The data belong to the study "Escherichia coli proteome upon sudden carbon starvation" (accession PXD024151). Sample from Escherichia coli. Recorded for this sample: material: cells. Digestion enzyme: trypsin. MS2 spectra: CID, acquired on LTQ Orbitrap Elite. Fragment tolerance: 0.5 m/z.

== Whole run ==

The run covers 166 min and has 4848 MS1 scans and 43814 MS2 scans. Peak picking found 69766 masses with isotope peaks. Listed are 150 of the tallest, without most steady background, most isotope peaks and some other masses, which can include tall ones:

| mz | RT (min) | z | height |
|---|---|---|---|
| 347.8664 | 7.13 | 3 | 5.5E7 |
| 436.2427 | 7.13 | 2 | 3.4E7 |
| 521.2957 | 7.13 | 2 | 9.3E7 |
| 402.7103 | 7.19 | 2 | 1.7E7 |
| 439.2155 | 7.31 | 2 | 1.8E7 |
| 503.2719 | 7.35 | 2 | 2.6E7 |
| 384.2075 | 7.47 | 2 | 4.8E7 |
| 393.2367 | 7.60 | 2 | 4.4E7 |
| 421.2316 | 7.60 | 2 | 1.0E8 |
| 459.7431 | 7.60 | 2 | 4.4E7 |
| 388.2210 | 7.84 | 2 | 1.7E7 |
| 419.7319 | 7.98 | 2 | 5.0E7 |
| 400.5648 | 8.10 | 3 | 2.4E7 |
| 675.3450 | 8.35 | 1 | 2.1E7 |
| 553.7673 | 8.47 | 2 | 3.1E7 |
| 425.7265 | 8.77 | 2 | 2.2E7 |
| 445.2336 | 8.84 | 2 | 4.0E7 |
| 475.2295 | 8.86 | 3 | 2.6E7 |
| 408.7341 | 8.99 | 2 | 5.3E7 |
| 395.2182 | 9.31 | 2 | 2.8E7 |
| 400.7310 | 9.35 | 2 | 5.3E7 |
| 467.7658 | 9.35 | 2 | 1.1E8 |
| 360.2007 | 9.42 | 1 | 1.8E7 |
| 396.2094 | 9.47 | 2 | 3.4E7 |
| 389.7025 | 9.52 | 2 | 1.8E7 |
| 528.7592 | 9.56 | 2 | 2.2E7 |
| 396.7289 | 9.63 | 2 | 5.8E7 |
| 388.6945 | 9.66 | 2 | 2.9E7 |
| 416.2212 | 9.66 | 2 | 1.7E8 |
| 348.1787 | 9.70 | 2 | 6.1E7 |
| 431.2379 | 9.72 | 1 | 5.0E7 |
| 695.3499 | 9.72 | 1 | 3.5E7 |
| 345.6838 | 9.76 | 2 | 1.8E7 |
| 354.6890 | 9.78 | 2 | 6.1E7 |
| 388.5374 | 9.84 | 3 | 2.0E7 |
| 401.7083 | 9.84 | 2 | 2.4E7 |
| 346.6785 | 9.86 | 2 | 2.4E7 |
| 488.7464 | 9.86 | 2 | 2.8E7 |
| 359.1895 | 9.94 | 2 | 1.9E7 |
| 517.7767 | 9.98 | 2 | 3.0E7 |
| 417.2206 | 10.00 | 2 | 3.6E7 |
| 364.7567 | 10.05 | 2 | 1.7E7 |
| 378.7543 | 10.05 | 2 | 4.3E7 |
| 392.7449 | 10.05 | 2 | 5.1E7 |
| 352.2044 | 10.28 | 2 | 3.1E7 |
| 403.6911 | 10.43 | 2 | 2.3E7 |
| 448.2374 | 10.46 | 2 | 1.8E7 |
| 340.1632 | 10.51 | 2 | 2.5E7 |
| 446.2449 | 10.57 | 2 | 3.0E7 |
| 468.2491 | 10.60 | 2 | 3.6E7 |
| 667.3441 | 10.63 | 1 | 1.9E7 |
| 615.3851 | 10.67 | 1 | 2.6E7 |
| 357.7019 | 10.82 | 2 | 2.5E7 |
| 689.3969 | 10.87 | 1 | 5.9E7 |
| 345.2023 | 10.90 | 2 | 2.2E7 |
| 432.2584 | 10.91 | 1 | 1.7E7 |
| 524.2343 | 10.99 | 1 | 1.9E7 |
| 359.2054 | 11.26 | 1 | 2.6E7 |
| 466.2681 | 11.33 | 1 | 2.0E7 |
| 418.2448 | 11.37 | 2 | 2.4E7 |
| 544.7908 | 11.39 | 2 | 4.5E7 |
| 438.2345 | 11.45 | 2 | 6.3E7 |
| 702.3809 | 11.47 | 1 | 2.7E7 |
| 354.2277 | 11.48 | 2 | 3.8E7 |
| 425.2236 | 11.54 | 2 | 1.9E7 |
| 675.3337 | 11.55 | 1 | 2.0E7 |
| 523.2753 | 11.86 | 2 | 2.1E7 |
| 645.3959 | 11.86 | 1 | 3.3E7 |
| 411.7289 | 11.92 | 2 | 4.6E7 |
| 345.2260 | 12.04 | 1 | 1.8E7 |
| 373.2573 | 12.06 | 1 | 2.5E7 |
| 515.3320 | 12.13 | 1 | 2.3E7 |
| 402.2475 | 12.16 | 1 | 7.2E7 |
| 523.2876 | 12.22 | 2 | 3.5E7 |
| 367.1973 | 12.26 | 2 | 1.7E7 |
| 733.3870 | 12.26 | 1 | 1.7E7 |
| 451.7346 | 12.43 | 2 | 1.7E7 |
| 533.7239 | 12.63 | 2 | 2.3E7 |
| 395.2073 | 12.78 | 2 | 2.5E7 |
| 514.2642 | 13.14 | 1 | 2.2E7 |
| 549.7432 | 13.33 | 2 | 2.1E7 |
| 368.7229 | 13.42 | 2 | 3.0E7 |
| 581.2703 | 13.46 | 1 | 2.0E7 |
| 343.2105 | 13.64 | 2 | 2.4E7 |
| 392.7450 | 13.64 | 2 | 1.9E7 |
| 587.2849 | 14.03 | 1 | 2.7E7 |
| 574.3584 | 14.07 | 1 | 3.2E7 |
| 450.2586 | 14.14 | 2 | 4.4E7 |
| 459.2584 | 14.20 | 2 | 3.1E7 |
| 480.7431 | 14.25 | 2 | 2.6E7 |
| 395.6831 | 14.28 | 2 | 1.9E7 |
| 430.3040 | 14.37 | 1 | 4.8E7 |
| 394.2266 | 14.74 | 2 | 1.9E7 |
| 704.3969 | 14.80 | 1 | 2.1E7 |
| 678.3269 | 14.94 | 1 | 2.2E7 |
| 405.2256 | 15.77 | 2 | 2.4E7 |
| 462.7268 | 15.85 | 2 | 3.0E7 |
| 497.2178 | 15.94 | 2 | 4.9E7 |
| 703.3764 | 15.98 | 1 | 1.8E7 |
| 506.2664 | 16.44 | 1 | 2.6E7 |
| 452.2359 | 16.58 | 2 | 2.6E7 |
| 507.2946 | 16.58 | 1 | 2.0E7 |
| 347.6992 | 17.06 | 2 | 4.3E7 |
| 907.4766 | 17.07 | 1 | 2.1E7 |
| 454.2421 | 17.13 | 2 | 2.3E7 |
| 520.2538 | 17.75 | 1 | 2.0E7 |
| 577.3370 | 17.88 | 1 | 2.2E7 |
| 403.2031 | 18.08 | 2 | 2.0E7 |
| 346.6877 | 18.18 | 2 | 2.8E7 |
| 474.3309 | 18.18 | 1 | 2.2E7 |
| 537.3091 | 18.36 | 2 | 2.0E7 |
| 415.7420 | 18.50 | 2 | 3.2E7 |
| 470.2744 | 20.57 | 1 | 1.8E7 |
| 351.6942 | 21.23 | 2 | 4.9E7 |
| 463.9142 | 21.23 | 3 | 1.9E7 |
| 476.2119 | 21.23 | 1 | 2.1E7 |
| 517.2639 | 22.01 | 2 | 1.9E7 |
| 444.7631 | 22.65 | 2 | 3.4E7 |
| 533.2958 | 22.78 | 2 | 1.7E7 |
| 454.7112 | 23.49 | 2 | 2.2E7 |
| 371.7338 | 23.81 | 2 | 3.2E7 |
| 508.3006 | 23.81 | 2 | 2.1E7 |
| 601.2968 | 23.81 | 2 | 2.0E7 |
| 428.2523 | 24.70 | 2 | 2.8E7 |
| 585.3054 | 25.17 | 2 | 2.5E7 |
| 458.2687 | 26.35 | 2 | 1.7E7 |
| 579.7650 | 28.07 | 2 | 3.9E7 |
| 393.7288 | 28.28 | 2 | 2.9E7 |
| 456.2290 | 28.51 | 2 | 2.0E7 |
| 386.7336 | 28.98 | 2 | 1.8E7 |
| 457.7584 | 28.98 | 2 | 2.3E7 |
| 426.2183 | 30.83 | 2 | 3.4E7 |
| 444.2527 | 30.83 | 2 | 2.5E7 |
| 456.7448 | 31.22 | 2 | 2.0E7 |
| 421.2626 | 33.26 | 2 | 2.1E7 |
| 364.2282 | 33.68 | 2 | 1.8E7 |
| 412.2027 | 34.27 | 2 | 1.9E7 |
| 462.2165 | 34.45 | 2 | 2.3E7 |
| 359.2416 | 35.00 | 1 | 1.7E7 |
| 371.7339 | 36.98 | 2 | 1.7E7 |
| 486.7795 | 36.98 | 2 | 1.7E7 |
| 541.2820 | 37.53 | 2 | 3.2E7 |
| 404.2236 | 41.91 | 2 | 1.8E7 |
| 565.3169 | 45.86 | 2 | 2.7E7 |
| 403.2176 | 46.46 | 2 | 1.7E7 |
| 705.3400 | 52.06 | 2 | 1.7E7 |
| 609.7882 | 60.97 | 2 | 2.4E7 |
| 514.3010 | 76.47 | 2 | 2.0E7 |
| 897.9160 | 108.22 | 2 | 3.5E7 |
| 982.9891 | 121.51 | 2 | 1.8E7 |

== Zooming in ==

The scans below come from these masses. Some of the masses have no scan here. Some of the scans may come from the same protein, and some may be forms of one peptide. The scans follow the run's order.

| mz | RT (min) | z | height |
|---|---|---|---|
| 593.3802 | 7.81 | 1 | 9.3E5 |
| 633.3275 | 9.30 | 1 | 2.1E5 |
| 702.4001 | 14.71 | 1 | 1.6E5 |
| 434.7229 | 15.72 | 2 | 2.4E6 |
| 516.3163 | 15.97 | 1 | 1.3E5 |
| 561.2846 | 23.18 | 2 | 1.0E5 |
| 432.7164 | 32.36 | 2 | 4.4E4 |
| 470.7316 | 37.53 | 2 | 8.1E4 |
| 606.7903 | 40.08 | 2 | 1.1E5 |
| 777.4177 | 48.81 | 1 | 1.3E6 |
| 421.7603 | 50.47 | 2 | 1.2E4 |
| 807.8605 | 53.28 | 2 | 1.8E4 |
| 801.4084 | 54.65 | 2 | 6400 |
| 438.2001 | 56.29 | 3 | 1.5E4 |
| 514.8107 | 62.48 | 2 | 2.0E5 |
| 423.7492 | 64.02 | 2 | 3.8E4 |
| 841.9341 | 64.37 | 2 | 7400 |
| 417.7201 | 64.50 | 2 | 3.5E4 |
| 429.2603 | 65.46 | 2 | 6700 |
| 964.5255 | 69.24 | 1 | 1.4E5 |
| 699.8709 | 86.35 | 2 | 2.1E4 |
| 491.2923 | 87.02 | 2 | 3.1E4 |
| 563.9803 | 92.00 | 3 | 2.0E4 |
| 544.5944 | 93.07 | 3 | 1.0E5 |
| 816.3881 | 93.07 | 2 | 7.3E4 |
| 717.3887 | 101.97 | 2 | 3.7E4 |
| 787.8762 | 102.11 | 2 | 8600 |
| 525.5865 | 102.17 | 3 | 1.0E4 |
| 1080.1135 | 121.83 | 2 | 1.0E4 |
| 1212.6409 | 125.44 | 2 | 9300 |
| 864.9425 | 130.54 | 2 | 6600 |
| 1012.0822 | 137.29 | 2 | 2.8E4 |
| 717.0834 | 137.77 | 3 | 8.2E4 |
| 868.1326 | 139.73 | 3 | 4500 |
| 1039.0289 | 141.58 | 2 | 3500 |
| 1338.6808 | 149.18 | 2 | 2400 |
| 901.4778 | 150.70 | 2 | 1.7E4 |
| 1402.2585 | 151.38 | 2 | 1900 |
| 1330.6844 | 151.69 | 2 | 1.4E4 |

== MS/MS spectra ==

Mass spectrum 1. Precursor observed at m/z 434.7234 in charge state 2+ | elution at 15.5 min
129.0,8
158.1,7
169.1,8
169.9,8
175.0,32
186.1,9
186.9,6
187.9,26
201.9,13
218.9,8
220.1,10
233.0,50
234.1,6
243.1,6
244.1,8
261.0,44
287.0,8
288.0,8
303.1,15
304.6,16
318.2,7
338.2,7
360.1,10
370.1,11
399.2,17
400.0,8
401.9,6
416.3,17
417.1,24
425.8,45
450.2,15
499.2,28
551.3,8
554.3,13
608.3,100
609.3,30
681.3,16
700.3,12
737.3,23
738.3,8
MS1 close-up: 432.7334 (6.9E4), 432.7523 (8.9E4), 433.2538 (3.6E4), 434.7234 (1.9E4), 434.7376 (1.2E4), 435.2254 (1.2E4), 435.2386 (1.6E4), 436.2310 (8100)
Suggested sequence: MEGTFKR
How sure: 0.99
Also possible: n/a
Fragment annotation:
175.0 → y(1)
303.1 → y(2)
450.2 → y(3)
551.3 → y(4)
608.3 → y(5)
304.6 → y(5)^2
737.3 → y(6)
261.0 → b(2)
318.2 → b(3)
158.1 → y(1)-17
360.1 → y(6)-18^2
243.1 → b(2)-18
233.0 → a(2)
425.8 → precursor-18^2
609.3 → y(5)+i
738.3 → y(6)+i

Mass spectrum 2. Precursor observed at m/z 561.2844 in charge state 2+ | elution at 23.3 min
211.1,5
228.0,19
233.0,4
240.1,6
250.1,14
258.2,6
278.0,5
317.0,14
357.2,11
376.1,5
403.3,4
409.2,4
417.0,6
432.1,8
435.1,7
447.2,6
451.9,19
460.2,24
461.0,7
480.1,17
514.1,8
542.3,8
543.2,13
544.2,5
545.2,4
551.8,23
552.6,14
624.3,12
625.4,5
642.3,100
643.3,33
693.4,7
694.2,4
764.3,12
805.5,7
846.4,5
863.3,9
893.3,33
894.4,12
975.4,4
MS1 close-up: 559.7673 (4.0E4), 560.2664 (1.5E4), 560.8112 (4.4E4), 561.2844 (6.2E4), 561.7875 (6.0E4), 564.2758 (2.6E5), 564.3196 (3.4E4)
Suggested sequence: SDNYPLREK
How sure: 0.99
Also possible: n/a
Fragment annotation:
432.1 → y(3)
642.3 → y(5)
805.5 → y(6)
403.3 → y(6)^2
460.2 → y(7)^2
317.0 → b(3)
480.1 → b(4)
846.4 → b(7)
975.4 → b(8)
258.2 → y(2)-18
624.3 → y(5)-18
643.3 → y(5)+i

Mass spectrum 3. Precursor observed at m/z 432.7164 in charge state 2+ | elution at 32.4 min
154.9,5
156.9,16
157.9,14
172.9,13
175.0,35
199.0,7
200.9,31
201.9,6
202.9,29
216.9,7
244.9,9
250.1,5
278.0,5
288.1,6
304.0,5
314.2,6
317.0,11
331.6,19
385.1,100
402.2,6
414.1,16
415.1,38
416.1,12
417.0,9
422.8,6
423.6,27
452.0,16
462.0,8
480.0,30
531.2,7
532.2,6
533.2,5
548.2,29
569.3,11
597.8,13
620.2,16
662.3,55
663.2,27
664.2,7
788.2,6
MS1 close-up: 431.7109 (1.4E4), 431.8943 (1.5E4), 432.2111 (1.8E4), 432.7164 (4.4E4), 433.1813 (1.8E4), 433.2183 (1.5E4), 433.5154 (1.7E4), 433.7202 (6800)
Compared with scan 2, this peptide measures about 257.14 Da lighter. Recurring here: scan 2's b(3) and b(4). Shifted by that mass, divided by the ion's charge: that scan's y(5) to 385.1 (y(3) here), y(6) to 548.2 (y(4) here), y(7)^2 to 331.6 (y(5)^2 here).
Suggested sequence: SDNYPLR
How sure: 0.99
Also possible: n/a
Fragment annotation:
288.1 → y(2)
385.1 → y(3)
548.2 → y(4)
662.3 → y(5)
331.6 → y(5)^2
202.9 → b(2)
317.0 → b(3)
480.0 → b(4)
156.9 → y(1)-18
531.2 → y(4)-17
462.0 → b(4)-18
452.0 → a(4)
175.0 → y(1) or a(2)
423.6 → precursor-18^2
663.2 → y(5)+i

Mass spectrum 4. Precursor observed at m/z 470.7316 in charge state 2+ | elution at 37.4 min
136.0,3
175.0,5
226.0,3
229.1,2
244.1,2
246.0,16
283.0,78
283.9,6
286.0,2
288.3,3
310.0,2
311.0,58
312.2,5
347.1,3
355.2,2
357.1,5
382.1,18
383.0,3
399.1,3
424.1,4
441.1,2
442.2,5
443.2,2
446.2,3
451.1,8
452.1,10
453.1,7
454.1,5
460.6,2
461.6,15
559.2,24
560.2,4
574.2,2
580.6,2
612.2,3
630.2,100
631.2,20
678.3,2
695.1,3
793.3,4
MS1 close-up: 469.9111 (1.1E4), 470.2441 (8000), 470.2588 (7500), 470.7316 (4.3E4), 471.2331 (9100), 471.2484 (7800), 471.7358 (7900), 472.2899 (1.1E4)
Suggested sequence: FYASPEAR
How sure: 0.99
Also possible: n/a
Fragment annotation:
175.0 → y(1)
246.0 → y(2)
559.2 → y(5)
630.2 → y(6)
793.3 → y(7)
311.0 → b(2)
382.1 → b(3)
695.1 → b(6)
229.1 → y(2)-17
357.1 → y(3)-18
612.2 → y(6)-18
451.1 → b(4)-18
283.0 → a(2)
441.1 → a(4)
461.6 → precursor-18^2
136.0 → Y immonium
383.0 → b(3)+i
560.2 → y(5)+i
631.2 → y(6)+i

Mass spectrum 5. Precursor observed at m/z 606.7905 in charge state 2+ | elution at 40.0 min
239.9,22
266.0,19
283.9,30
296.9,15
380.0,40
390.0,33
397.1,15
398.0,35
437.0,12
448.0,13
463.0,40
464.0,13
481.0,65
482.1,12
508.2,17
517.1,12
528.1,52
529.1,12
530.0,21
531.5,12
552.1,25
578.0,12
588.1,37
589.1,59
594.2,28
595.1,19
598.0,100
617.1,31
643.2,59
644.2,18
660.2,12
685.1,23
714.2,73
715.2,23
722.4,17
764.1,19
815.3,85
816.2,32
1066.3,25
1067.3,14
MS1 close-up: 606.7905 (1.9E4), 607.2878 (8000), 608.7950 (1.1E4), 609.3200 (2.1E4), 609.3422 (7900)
Suggested sequence: [-17.0265]-QQGTTADMIHK
How sure: 0.99
Also possible: n/a
Fragment annotation:
283.9 → y(2)
397.1 → y(3)
528.1 → y(4)
643.2 → y(5)
714.2 → y(6)
815.3 → y(7)
239.9 → b(2)
296.9 → b(3)
398.0 → b(4)
685.1 → b(7)
1066.3 → b(10)
266.0 → y(2)-18
380.0 → b(4)-18
552.1 → b(6)-18
598.0 → precursor-18^2
529.1 → y(4)+i
644.2 → y(5)+i
715.2 → y(6)+i
1067.3 → b(10)+i

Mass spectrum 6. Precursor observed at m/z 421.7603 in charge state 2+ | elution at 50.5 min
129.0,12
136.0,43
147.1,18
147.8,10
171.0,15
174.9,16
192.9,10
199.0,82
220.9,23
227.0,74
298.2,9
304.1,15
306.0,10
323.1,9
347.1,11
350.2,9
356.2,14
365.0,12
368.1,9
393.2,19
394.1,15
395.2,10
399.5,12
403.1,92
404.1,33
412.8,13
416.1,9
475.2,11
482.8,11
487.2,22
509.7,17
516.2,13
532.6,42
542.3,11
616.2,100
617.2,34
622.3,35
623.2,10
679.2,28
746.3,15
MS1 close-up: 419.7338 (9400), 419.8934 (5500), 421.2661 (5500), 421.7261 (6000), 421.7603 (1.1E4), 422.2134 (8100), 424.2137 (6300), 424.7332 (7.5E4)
Suggested sequence: ILEAQLR
How sure: 0.99
Also possible: n/a
Fragment annotation:
174.9 → y(1)
416.1 → y(3)
487.2 → y(4)
616.2 → y(5)
227.0 → b(2)
356.2 → b(3)
199.0 → a(2)
412.8 → precursor-18^2
617.2 → y(5)+i

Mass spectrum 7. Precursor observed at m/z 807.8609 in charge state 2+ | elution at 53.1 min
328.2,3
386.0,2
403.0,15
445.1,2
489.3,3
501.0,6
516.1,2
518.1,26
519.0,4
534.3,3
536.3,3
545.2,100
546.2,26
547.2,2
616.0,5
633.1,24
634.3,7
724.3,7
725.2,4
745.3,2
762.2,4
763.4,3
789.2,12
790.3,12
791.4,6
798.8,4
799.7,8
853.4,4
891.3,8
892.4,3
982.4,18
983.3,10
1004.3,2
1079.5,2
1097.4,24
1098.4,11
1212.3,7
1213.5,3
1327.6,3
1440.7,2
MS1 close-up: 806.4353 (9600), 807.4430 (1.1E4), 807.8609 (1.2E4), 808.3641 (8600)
Suggested sequence: RMDDDEEITYTAR
How sure: 0.99
Also possible: n/a
Fragment annotation:
724.3 → y(6)
853.4 → y(7)
982.4 → y(8)
1097.4 → y(9)
1212.3 → y(10)
1327.6 → y(11)
403.0 → b(3)
518.1 → b(4)
633.1 → b(5)
762.2 → b(6)
891.3 → b(7)
1004.3 → b(8)
1079.5 → y(9)-18
386.0 → b(3)-17
501.0 → b(4)-17
616.0 → b(5)-17
798.8 → precursor-18^2
519.0 → b(4)+i
725.2 → y(6)+i
892.4 → b(7)+i
983.3 → y(8)+i
1098.4 → y(9)+i

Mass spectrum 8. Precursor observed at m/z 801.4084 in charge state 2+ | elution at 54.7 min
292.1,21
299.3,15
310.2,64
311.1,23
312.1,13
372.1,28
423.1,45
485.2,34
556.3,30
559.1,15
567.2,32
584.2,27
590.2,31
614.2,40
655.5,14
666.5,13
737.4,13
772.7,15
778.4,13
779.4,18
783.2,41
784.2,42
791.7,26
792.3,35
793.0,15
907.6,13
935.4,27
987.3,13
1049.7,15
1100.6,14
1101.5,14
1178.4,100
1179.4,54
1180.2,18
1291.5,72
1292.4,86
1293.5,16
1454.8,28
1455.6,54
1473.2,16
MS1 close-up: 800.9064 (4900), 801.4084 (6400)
Suggested sequence: TLRENGTYNEIYK selected as M+1
How sure: 0.99
Also possible: n/a
Fragment annotation:
310.2 → y(2)
423.1 → y(3)
666.5 → y(5)
987.3 → y(8)
1101.5 → y(9)
614.2 → b(5)
935.4 → b(8)
1178.4 → b(10)
1291.5 → b(11)
1454.8 → b(12)
292.1 → y(2)-18
791.7 → precursor-18^2
1179.4 → b(10)+i

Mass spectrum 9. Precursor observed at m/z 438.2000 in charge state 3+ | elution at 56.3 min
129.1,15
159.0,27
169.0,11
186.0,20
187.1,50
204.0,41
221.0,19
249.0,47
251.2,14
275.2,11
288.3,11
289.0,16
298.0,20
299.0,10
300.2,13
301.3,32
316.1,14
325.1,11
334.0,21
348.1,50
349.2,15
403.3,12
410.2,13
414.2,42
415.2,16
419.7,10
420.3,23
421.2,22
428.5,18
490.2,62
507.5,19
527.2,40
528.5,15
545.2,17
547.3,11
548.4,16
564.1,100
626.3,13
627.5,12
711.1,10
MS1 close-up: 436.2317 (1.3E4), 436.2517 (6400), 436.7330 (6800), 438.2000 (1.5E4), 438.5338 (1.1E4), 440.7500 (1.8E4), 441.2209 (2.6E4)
Suggested sequence: DAFFDDPKSDR
How sure: 0.90
Also possible: n/a
Fragment annotation:
490.2 → y(8)^2
564.1 → y(9)^2
187.1 → b(2)
334.0 → b(3)
711.1 → b(6)
169.0 → b(2)-18
316.1 → b(3)-18

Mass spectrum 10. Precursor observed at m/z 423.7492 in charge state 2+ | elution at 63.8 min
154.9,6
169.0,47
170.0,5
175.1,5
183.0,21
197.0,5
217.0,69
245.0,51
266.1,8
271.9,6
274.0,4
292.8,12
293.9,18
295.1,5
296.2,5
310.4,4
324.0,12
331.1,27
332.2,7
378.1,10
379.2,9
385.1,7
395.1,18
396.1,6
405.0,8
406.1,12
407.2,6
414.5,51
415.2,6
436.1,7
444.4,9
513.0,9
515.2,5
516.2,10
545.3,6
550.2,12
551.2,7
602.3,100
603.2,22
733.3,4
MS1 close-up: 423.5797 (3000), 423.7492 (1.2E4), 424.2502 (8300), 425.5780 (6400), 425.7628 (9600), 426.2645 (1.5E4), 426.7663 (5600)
Suggested sequence: LMSALGVR
How sure: 0.99
Also possible: n/a
Fragment annotation:
175.1 → y(1)
274.0 → y(2)
331.1 → y(3)
444.4 → y(4)
515.2 → y(5)
602.3 → y(6)
733.3 → y(7)
245.0 → b(2)
516.2 → b(5)
385.1 → b(4)-18
217.0 → a(2)
414.5 → precursor-18^2
603.2 → y(6)+i

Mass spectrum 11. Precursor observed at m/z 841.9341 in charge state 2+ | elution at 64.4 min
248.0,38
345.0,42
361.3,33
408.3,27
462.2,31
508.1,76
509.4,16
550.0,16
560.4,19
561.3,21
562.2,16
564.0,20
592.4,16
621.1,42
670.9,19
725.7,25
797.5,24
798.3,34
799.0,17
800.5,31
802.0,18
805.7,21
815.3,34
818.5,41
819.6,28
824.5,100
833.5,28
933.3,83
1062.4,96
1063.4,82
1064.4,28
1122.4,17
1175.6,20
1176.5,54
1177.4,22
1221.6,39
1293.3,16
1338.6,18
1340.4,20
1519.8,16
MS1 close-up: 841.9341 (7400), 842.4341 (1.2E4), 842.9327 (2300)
Suggested sequence: SQEYIEDKEVTLTK
How sure: 0.99
Also possible: n/a
Fragment annotation:
248.0 → y(2)
361.3 → y(3)
462.2 → y(4)
561.3 → y(5)
818.5 → y(7)
933.3 → y(8)
1062.4 → y(9)
1175.6 → y(10)
1338.6 → y(11)
798.3 → y(13)^2
345.0 → b(3)
508.1 → b(4)
621.1 → b(5)
1122.4 → b(9)
1221.6 → b(10)
1063.4 → y(9)+i

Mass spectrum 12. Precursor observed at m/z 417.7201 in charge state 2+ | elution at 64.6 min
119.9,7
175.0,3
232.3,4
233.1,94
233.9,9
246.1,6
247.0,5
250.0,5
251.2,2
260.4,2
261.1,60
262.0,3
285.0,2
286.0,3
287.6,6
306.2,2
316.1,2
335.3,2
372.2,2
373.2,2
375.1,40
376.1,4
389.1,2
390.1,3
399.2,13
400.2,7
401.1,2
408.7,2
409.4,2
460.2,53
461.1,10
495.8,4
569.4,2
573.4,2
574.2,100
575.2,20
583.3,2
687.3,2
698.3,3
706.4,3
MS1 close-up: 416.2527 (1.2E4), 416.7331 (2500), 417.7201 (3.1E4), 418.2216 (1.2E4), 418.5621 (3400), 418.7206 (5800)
Suggested sequence: FINPMGR
How sure: 0.98
Also possible: n/a
Fragment annotation:
175.0 → y(1)
460.2 → y(4)
574.2 → y(5)
287.6 → y(5)^2
261.1 → b(2)
375.1 → b(3)
233.1 → a(2)
376.1 → b(3)+i
461.1 → y(4)+i
575.2 → y(5)+i

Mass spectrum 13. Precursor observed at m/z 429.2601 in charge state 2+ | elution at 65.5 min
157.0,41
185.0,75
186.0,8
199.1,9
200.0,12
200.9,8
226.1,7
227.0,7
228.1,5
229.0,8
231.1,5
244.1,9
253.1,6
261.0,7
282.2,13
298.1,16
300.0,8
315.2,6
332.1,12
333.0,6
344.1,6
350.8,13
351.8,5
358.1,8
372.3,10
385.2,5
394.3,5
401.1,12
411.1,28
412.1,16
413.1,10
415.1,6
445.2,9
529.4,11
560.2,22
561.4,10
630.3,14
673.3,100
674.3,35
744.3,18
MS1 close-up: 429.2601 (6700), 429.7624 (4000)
Suggested sequence: LALDIANK
How sure: 0.99
Also possible: n/a
Fragment annotation:
261.0 → y(2)
332.1 → y(3)
445.2 → y(4)
560.2 → y(5)
673.3 → y(6)
744.3 → y(7)
185.0 → b(2)
298.1 → b(3)
244.1 → y(2)-17
315.2 → y(3)-17
157.0 → a(2)
385.2 → a(4)
561.4 → y(5)+i
674.3 → y(6)+i

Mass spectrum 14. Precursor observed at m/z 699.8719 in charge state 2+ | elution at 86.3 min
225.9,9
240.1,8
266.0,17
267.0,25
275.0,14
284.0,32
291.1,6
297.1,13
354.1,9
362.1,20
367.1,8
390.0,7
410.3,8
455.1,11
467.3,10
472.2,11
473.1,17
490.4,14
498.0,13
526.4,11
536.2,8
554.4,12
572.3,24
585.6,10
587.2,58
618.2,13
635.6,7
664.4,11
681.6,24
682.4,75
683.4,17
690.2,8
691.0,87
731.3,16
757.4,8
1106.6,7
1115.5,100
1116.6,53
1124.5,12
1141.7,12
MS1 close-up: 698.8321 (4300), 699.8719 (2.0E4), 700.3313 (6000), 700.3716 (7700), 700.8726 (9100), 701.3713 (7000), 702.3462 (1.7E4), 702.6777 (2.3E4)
Suggested sequence: [+26.0157]-EKPTWLEVDAGK
How sure: 0.30
Also possible: n/a
Fragment annotation:
275.0 → y(3)
390.0 → y(4)
618.2 → y(6)
731.3 → y(7)
1115.5 → y(10)
284.0 → b(2)
1124.5 → b(9)
472.2 → y(5)-17
266.0 → b(2)-18
267.0 → b(2)-17
1106.6 → b(9)-18
691.0 → precursor-18^2
1116.6 → y(10)+i

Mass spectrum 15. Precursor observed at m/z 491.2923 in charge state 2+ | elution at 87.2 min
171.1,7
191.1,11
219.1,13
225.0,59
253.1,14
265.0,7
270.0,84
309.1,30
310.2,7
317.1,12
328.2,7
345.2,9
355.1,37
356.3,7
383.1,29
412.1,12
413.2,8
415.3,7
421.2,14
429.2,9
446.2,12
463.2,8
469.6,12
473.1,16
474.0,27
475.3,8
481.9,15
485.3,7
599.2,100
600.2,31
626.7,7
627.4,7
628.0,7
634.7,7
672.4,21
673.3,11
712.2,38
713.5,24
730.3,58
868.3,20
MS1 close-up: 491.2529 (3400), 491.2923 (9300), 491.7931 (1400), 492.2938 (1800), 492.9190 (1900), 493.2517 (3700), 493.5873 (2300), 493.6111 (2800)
Suggested sequence: IGVLGLN[-17.0265]GAGK
How sure: 0.60
Also possible: n/a
Fragment annotation:
429.2 → y(5)
599.2 → y(7)
712.2 → y(8)
868.3 → y(10)
171.1 → b(2)
270.0 → b(3)
383.1 → b(4)
412.1 → y(5)-17
253.1 → b(3)-17
355.1 → a(4)
600.2 → y(7)+i

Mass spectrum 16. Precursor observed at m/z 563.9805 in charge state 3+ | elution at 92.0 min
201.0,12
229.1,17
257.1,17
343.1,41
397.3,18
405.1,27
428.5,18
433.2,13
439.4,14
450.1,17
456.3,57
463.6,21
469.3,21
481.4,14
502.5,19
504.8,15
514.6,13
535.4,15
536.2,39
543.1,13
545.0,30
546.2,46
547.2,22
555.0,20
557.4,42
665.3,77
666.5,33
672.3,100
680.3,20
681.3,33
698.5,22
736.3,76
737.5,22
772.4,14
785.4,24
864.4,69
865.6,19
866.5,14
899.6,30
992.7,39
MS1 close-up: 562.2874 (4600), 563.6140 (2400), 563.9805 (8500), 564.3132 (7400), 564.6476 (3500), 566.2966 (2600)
Suggested sequence: QKAQEIQQAYELIK
How sure: 0.99
Also possible: n/a
Fragment annotation:
502.5 → y(4)
665.3 → y(5)
736.3 → y(6)
864.4 → y(7)
433.2 → y(7)^2
992.7 → y(8)
257.1 → b(2)
456.3 → b(4)
698.5 → b(6)
680.3 → b(6)-18
229.1 → b(4)^2 or a(2)
772.4 → b(13)^2 or y(13)-18^2
666.5 → y(5)+i
865.6 → y(7)+i

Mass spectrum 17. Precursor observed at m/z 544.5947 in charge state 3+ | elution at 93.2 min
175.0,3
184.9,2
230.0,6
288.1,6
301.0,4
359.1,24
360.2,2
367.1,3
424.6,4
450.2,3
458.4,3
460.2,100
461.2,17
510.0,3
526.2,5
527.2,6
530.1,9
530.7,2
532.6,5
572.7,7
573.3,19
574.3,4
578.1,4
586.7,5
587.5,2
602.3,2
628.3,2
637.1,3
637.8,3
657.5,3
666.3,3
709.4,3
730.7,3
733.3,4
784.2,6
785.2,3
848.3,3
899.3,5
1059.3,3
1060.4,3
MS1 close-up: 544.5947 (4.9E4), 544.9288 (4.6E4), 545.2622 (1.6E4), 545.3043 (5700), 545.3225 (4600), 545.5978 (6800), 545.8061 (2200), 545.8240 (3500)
Suggested sequence: DGGAQHFADC[+57.0215]ITAIR
How sure: 0.99
Also possible: n/a
Fragment annotation:
175.0 → y(1)
288.1 → y(2)
359.1 → y(3)
460.2 → y(4)
573.3 → y(5)
733.3 → y(6)
367.1 → y(6)^2
848.3 → y(7)
424.6 → y(7)^2
602.3 → y(10)^2
666.3 → y(11)^2
230.0 → b(3)
301.0 → b(4)
784.2 → b(8)
899.3 → b(9)
450.2 → b(9)^2
1059.3 → b(10)
530.1 → b(10)^2
586.7 → b(11)^2
637.1 → b(12)^2
360.2 → y(3)+i
461.2 → y(4)+i
574.3 → y(5)+i
785.2 → b(8)+i

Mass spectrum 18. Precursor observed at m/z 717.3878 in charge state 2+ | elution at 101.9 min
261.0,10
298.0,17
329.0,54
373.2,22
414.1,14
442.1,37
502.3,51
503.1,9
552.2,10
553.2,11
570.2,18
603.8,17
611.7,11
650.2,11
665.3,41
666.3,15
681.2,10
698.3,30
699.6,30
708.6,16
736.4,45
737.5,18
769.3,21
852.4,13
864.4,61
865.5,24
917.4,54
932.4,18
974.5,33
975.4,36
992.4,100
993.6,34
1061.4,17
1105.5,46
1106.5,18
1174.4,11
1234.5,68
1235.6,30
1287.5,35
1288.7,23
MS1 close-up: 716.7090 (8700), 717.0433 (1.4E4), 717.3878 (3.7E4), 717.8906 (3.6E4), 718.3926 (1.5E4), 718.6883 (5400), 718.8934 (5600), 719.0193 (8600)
Against scan 16, this peptide measures about 256.16 Da lighter. Recurring here: scan 16's y(4), y(5), y(6), y(7) and y(8). Moved by the same mass: that scan's b(6) to 442.1 (b(4) here).
Suggested sequence: AQEIQQAYELIK
How sure: 0.99
Also possible: n/a
Fragment annotation:
373.2 → y(3)
502.3 → y(4)
665.3 → y(5)
736.4 → y(6)
864.4 → y(7)
992.4 → y(8)
1105.5 → y(9)
1234.5 → y(10)
329.0 → b(3)
442.1 → b(4)
570.2 → b(5)
698.3 → b(6)
769.3 → b(7)
932.4 → b(8)
1061.4 → b(9)
1174.4 → b(10)
1287.5 → b(11)
552.2 → b(5)-18
553.2 → b(5)-17
681.2 → b(6)-17
414.1 → a(4)
708.6 → precursor-18^2
503.1 → y(4)+i
666.3 → y(5)+i
737.5 → y(6)+i
865.5 → y(7)+i
993.6 → y(8)+i
1106.5 → y(9)+i
1235.6 → y(10)+i

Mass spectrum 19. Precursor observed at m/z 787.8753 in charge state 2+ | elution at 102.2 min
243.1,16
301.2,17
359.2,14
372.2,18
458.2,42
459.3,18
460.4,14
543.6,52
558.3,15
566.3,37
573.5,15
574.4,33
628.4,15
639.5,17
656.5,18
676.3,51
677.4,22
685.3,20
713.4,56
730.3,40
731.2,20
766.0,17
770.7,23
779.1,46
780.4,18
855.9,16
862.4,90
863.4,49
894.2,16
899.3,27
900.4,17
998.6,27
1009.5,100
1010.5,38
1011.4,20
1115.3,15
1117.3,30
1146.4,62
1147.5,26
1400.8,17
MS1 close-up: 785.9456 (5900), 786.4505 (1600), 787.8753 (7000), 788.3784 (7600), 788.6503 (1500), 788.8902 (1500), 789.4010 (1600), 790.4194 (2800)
Relative to scan 17, this peptide measures about 57.03 Da lighter. Recurring here: scan 17's b(4), b(9), y(3) and y(5). Moved by the same mass, divided by the ion's charge: scan 17's b(11)^2 to 558.3, y(6) to 676.3.
Suggested sequence: DGGAQHFADCITAIR
How sure: 0.99
Also possible: n/a
Fragment annotation:
359.2 → y(3)
573.5 → y(5)
676.3 → y(6)
862.4 → y(8)
1009.5 → y(9)
1146.4 → y(10)
730.3 → y(14)^2
301.2 → b(4)
566.3 → b(6)
713.4 → b(7)
899.3 → b(9)
1115.3 → b(11)
558.3 → b(11)^2
779.1 → precursor-18^2
677.4 → y(6)+i
863.4 → y(8)+i
900.4 → b(9)+i
1010.5 → y(9)+i
1147.5 → y(10)+i

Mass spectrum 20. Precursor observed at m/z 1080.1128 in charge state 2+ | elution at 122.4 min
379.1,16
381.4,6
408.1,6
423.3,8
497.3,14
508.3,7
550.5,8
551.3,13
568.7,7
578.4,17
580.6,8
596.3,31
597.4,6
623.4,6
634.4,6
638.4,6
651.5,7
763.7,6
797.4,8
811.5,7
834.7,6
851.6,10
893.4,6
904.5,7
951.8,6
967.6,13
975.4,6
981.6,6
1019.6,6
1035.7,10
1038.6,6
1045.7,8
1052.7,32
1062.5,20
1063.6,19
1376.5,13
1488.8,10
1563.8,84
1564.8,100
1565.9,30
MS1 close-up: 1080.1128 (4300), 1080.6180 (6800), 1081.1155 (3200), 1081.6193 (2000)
Suggested sequence: APSVAAVPPVEAAAAVSPLASGVK
How sure: 0.60
Also possible: n/a
Fragment annotation:
1563.8 → y(17)
497.3 → b(6)
596.3 → b(7)
1488.8 → b(17)
981.6 → y(11)-18
1035.7 → y(23)-18^2
408.1 → b(5)-18
578.4 → b(7)-18
597.4 → b(7)+i
1564.8 → y(17)+i

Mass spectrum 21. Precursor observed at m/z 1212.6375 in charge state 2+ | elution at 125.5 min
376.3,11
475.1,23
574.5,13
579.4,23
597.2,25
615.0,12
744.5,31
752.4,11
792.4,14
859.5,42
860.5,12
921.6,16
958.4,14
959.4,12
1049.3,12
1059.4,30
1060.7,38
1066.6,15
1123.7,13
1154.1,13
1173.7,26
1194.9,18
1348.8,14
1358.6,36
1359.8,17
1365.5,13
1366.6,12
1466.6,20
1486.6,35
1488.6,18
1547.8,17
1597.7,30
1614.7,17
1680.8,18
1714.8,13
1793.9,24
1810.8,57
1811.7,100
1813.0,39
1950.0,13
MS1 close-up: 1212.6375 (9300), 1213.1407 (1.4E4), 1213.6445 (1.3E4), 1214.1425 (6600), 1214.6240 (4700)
Suggested sequence: TVNGLEPVQQGEITVDGIVVNDK
How sure: 0.99
Also possible: n/a
Fragment annotation:
376.3 → y(3)
475.1 → y(4)
574.5 → y(5)
744.5 → y(7)
859.5 → y(8)
958.4 → y(9)
1059.4 → y(10)
1358.6 → y(13)
1486.6 → y(14)
1614.7 → y(15)
1810.8 → y(17)
1066.6 → b(10)
1123.7 → b(11)
1365.5 → b(13)
1466.6 → b(14)
1680.8 → b(16)
1950.0 → b(19)
1597.7 → y(15)-17
1793.9 → y(17)-17
597.2 → b(6)-17
792.4 → b(8)-18
921.6 → b(9)-17
1049.3 → b(10)-17
1348.8 → b(13)-17
1547.8 → b(15)-18
860.5 → y(8)+i
1359.8 → y(13)+i
1366.6 → b(13)+i

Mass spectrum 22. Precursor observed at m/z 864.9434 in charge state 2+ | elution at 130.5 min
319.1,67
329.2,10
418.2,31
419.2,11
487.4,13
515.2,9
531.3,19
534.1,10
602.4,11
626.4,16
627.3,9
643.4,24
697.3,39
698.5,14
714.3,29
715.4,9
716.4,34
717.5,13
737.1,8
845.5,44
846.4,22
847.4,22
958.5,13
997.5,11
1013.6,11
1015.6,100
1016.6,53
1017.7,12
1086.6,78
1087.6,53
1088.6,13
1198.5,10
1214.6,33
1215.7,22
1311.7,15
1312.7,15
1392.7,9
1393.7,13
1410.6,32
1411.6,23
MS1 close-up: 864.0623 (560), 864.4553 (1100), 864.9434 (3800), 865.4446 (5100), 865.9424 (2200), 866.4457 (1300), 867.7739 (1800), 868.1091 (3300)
Suggested sequence: VDNWQAGLENALVSGR
How sure: 0.99
Also possible: n/a
Fragment annotation:
319.1 → y(3)
418.2 → y(4)
531.3 → y(5)
602.4 → y(6)
716.4 → y(7)
845.5 → y(8)
958.5 → y(9)
1015.6 → y(10)
1086.6 → y(11)
1214.6 → y(12)
329.2 → b(3)
515.2 → b(4)
643.4 → b(5)
714.3 → b(6)
1198.5 → b(11)
1311.7 → b(12)
1410.6 → b(13)
997.5 → y(10)-18
697.3 → b(6)-17
1392.7 → b(13)-18
1393.7 → b(13)-17
419.2 → y(4)+i
698.5 → b(6)-17+i
715.4 → b(6)+i
717.5 → y(7)+i
846.4 → y(8)+i
1016.6 → y(10)+i
1087.6 → y(11)+i
1215.7 → y(12)+i
1312.7 → b(12)+i
1411.6 → b(13)+i

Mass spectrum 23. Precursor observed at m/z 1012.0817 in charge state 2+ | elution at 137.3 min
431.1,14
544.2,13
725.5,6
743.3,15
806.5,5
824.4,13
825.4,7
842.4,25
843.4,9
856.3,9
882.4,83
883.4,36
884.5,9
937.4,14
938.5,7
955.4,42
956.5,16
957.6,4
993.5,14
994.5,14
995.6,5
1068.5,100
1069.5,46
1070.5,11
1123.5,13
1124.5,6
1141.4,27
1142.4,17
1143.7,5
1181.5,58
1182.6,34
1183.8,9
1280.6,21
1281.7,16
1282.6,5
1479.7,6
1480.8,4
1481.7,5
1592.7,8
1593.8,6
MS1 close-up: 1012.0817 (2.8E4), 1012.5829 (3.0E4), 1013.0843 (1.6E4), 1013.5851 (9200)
Suggested sequence: VASGLDSLVLGEPQILGQVK
How sure: 0.90
Also possible: n/a
Fragment annotation:
431.1 → y(4)
544.2 → y(5)
882.4 → y(8)
1068.5 → y(10)
1181.5 → y(11)
1280.6 → y(12)
743.3 → b(8)
842.4 → b(9)
955.4 → b(10)
1141.4 → b(12)
1479.7 → b(15)
1592.7 → b(16)
993.5 → y(9)-18
824.4 → b(9)-18
937.4 → b(10)-18
1123.5 → b(12)-18
825.4 → b(9)-18+i
843.4 → b(9)+i
883.4 → y(8)+i
938.5 → b(10)-18+i
956.5 → b(10)+i
1069.5 → y(10)+i
1142.4 → b(12)+i
1182.6 → y(11)+i
1281.7 → y(12)+i
1593.8 → b(16)+i

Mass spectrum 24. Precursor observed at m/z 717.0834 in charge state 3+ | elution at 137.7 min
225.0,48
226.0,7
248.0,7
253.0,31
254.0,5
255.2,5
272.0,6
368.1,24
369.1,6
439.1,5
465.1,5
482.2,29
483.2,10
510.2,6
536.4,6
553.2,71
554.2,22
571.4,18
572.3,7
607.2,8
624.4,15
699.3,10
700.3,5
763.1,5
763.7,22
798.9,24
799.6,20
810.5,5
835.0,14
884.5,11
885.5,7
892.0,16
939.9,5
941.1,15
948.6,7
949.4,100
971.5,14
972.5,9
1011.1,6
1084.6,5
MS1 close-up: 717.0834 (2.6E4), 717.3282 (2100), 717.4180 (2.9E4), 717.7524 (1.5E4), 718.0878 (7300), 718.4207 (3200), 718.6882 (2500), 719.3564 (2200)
Suggested sequence: LTPALGQQKLYVLVFTTEK
How sure: 0.60
Also possible: n/a
Fragment annotation:
798.9 → y(13)^2
884.5 → y(15)^2
553.2 → b(6)
763.1 → b(14)^2
554.2 → b(6)+i

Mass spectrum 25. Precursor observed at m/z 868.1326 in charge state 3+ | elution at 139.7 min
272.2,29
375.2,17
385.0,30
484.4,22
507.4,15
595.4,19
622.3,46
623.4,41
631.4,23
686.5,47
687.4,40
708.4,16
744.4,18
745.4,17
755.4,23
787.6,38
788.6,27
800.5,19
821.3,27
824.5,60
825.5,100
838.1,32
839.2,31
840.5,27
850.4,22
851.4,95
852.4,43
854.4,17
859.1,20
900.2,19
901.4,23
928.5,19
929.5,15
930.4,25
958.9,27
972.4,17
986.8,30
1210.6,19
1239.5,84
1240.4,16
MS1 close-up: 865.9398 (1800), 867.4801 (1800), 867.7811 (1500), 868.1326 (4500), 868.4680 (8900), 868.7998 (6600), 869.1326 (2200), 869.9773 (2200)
Suggested sequence: ALESTELLAENSADLPKDIVAQFK
How sure: 0.60
Also possible: n/a
Fragment annotation:
838.1 → y(15)^2
986.8 → y(18)^2
631.4 → b(6)
744.4 → b(7)
928.5 → b(9)
484.4 → b(5)-18
930.4 → y(17)^2 or y(8)-18

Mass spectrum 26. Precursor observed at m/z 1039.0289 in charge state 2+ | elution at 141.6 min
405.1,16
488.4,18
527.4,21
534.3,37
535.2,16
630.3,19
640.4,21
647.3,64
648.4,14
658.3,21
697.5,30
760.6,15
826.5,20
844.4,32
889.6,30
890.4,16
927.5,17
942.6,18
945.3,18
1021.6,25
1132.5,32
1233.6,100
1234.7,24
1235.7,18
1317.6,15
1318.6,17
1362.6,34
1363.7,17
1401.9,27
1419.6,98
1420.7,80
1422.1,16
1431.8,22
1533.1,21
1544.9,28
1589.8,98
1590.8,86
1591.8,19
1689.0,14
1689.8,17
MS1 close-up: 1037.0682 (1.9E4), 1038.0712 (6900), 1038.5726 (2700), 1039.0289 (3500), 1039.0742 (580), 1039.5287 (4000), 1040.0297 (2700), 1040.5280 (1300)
Suggested sequence: SGLMVGLGETNEEIIEVMR
How sure: 0.99
Also possible: n/a
Fragment annotation:
405.1 → y(3)
534.3 → y(4)
647.3 → y(5)
889.6 → y(7)
1132.5 → y(9)
1233.6 → y(10)
1362.6 → y(11)
1419.6 → y(12)
1589.8 → y(14)
1689.0 → y(15)
488.4 → b(5)
658.3 → b(7)
844.4 → b(9)
945.3 → b(10)
1317.6 → b(13)
640.4 → b(7)-18
927.5 → b(10)-18
630.3 → a(7)
535.2 → y(4)+i
648.4 → y(5)+i
1234.7 → y(10)+i
1363.7 → y(11)+i
1420.7 → y(12)+i
1590.8 → y(14)+i
1689.8 → y(15)+i

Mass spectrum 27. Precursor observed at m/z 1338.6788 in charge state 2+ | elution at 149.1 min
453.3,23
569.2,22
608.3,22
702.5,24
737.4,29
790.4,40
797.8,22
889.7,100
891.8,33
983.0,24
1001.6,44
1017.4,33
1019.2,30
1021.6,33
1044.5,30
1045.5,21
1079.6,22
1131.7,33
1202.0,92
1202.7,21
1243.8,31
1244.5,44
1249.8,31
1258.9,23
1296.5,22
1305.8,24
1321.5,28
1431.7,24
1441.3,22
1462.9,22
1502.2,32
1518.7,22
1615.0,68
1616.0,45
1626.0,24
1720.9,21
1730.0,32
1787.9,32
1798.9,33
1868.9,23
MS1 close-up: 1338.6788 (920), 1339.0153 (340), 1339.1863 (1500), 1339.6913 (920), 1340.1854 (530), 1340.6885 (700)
Suggested sequence: SVSPGM[+15.9949]STDALNQEILQVSSQLLDK
How sure: 0.90
Also possible: n/a
Fragment annotation:
790.4 → y(7)
889.7 → y(8)
1017.4 → y(9)
1243.8 → y(11)
1615.0 → y(14)
1798.9 → y(16)
1202.0 → y(22)^2
1787.9 → b(17)
1044.5 → b(11)-18
1868.9 → b(18)-18
1518.7 → a(15)
1045.5 → b(11)-18+i
1616.0 → y(14)+i

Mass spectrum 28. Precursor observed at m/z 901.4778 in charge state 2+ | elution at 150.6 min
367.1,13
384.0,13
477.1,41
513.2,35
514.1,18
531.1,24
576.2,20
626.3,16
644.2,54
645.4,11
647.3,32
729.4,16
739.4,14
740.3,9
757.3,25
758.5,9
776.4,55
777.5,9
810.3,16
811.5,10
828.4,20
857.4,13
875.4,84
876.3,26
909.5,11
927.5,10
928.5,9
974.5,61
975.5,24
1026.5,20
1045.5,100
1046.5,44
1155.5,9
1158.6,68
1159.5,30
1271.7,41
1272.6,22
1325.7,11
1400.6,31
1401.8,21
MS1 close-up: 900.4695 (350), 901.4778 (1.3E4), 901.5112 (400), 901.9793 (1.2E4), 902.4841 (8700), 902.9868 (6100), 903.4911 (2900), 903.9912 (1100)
Suggested sequence: [+27.9949]-MNKEILAVVEAVSNEK
How sure: 0.70
Also possible: MNK[+27.9949]EILAVVEAVSNEK - 0.15
The fragments leave the site open.
Fragment annotation under the best match:
477.1 → y(4)
576.2 → y(5)
647.3 → y(6)
776.4 → y(7)
875.4 → y(8)
974.5 → y(9)
1045.5 → y(10)
1158.6 → y(11)
1271.7 → y(12)
1400.6 → y(13)
531.1 → b(4)
644.2 → b(5)
757.3 → b(6)
828.4 → b(7)
927.5 → b(8)
1026.5 → b(9)
1155.5 → b(10)
1325.7 → b(12)
857.4 → y(8)-18
384.0 → b(3)-18
513.2 → b(4)-18
626.3 → b(5)-18
739.4 → b(6)-18
810.3 → b(7)-18
729.4 → a(6)
645.4 → b(5)+i
758.5 → b(6)+i
777.5 → y(7)+i
811.5 → b(7)-18+i
876.3 → y(8)+i
975.5 → y(9)+i
1046.5 → y(10)+i
1159.5 → y(11)+i
1272.6 → y(12)+i

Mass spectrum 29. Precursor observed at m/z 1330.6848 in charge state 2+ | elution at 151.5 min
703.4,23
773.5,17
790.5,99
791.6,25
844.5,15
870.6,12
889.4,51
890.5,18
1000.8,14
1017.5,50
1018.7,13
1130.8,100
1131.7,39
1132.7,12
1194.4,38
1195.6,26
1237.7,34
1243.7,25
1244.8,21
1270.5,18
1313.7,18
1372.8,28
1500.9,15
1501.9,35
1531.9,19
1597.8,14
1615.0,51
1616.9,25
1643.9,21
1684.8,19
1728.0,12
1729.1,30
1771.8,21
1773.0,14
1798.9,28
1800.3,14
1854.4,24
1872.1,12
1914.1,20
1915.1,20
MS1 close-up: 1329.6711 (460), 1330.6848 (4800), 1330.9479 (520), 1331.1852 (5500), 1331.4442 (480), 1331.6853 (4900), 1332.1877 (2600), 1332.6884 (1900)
Against scan 27, the neutral mass is about 15.99 Da lighter. The peaks in common include scan 27's y(7), y(8), y(9), y(11), y(14) and y(16). Shifted by that mass, divided by the ion's charge: that scan's b(17) to 1771.8, y(22)^2 to 1194.4.
Suggested sequence: SVSPGMSTDALNQEILQVSSQLLDK
How sure: 0.99
Also possible: n/a
Fragment annotation:
703.4 → y(6)
790.5 → y(7)
889.4 → y(8)
1017.5 → y(9)
1130.8 → y(10)
1243.7 → y(11)
1372.8 → y(12)
1500.9 → y(13)
1615.0 → y(14)
1728.0 → y(15)
1798.9 → y(16)
1914.1 → y(17)
1194.4 → y(22)^2
1237.7 → y(23)^2
1643.9 → b(16)
1771.8 → b(17)
773.5 → y(7)-17
1597.8 → y(14)-17
844.5 → b(9)-18
1270.5 → b(13)-18
791.6 → y(7)+i
890.5 → y(8)+i
1018.7 → y(9)+i
1131.7 → y(10)+i
1244.8 → y(11)+i
1915.1 → y(17)+i

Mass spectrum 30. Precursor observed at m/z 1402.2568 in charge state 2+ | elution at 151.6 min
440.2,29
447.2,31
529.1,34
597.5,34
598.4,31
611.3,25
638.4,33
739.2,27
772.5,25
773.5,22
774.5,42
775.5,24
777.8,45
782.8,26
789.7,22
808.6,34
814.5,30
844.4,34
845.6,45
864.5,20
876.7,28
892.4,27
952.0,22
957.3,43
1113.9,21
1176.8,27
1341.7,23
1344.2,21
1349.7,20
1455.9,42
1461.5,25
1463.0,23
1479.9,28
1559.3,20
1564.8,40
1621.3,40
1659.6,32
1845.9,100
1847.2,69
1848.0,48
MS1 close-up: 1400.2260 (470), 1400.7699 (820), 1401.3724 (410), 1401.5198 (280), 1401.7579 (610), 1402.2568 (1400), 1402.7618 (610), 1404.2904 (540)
Suggested sequence: unknown

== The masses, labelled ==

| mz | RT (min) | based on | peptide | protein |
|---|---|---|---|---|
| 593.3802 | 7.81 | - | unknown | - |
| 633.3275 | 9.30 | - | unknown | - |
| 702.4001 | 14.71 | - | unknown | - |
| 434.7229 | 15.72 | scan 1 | MEGTFKR | rpsD |
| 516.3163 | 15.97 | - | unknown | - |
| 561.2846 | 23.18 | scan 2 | SDNYPLREK | djlA |
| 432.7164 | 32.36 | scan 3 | SDNYPLR | djlA |
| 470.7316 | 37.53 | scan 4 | FYASPEAR | rluA |
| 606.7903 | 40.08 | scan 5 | [-17.0265]-QQGTTADMIHK | ycgM |
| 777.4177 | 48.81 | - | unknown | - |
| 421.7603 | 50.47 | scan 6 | ILEAQLR | mscM |
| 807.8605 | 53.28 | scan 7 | RMDDDEEITYTAR | ftsK |
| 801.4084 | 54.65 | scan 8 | TLRENGTYNEIYK selected as M+1 | glnH |
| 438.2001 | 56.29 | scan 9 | DAFFDDPKSDR | gltL |
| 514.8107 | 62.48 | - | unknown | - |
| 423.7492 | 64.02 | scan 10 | LMSALGVR | ftsK |
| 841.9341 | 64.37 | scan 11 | SQEYIEDKEVTLTK | ftsK |
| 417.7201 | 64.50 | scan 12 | FINPMGR | ftsK |
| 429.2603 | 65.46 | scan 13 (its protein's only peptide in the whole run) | LALDIANK | ypdA (rests on one peptide) |
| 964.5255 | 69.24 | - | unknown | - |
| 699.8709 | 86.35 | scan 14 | [+26.0157]-EKPTWLEVDAGK (only a guess) | rpsD, if the peptide is right |
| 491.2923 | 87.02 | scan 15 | IGVLGLN[-17.0265]GAGK (uncertain) | ettA, if the peptide is right |
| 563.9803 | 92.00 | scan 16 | QKAQEIQQAYELIK | djlA |
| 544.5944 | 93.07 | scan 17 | DGGAQHFADC[+57.0215]ITAIR | lipA |
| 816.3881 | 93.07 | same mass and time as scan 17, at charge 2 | DGGAQHFADC[+57.0215]ITAIR | lipA |
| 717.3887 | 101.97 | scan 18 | AQEIQQAYELIK | djlA |
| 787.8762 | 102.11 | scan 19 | DGGAQHFADCITAIR | lipA |
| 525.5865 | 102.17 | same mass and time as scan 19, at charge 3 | DGGAQHFADCITAIR | lipA |
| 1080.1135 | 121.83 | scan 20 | APSVAAVPPVEAAAAVSPLASGVK (uncertain) | ftsK, if the peptide is right |
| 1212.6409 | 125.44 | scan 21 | TVNGLEPVQQGEITVDGIVVNDK | gltL |
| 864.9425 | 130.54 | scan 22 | VDNWQAGLENALVSGR | ydbH |
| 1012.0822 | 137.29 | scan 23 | VASGLDSLVLGEPQILGQVK | hemA |
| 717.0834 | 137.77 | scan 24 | LTPALGQQKLYVLVFTTEK (uncertain) | malM, if the peptide is right |
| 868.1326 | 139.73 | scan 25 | ALESTELLAENSADLPKDIVAQFK (uncertain) | mscM, if the peptide is right |
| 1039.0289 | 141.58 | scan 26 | SGLMVGLGETNEEIIEVMR | lipA |
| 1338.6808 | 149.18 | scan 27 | SVSPGM[+15.9949]STDALNQEILQVSSQLLDK | mscM |
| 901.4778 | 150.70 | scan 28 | [+27.9949]-MNKEILAVVEAVSNEK (site uncertain) | nusA |
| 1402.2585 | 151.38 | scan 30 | unknown | - |
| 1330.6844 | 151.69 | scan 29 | SVSPGMSTDALNQEILQVSSQLLDK | mscM |

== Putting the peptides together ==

- Scans 2, 3, 16 and 18: 4 peptides of Co-chaperone protein DjlA (djlA, Q7AHS5). These scans cover residues 106-114 and 252-265 of its 271 residues.
- Scans 6, 27 and 29: 2 peptides of Miniconductance mechanosensitive channel MscM (mscM, P39285). These scans cover residues 96-120 and 378-384 of its 1107 residues. Scan 25 may belong here too.
- Scans 7, 10, 11 and 12: 4 peptides of DNA translocase FtsK (ftsK, P46889). These scans cover residues 2-15, 254-260, 271-283 and 1066-1073 of its 1329 residues. Scan 20 may belong here too.
- Scans 9 and 21: 2 peptides of Glutamate/aspartate import ATP-binding protein GltL (gltL, P0AAG4). These scans cover residues 46-68 and 221-231 of its 241 residues.
- Scans 17, 19 and 26: 2 peptides of Lipoyl synthase (lipA, P60718). These scans cover residues 143-157 and 232-250 of its 321 residues.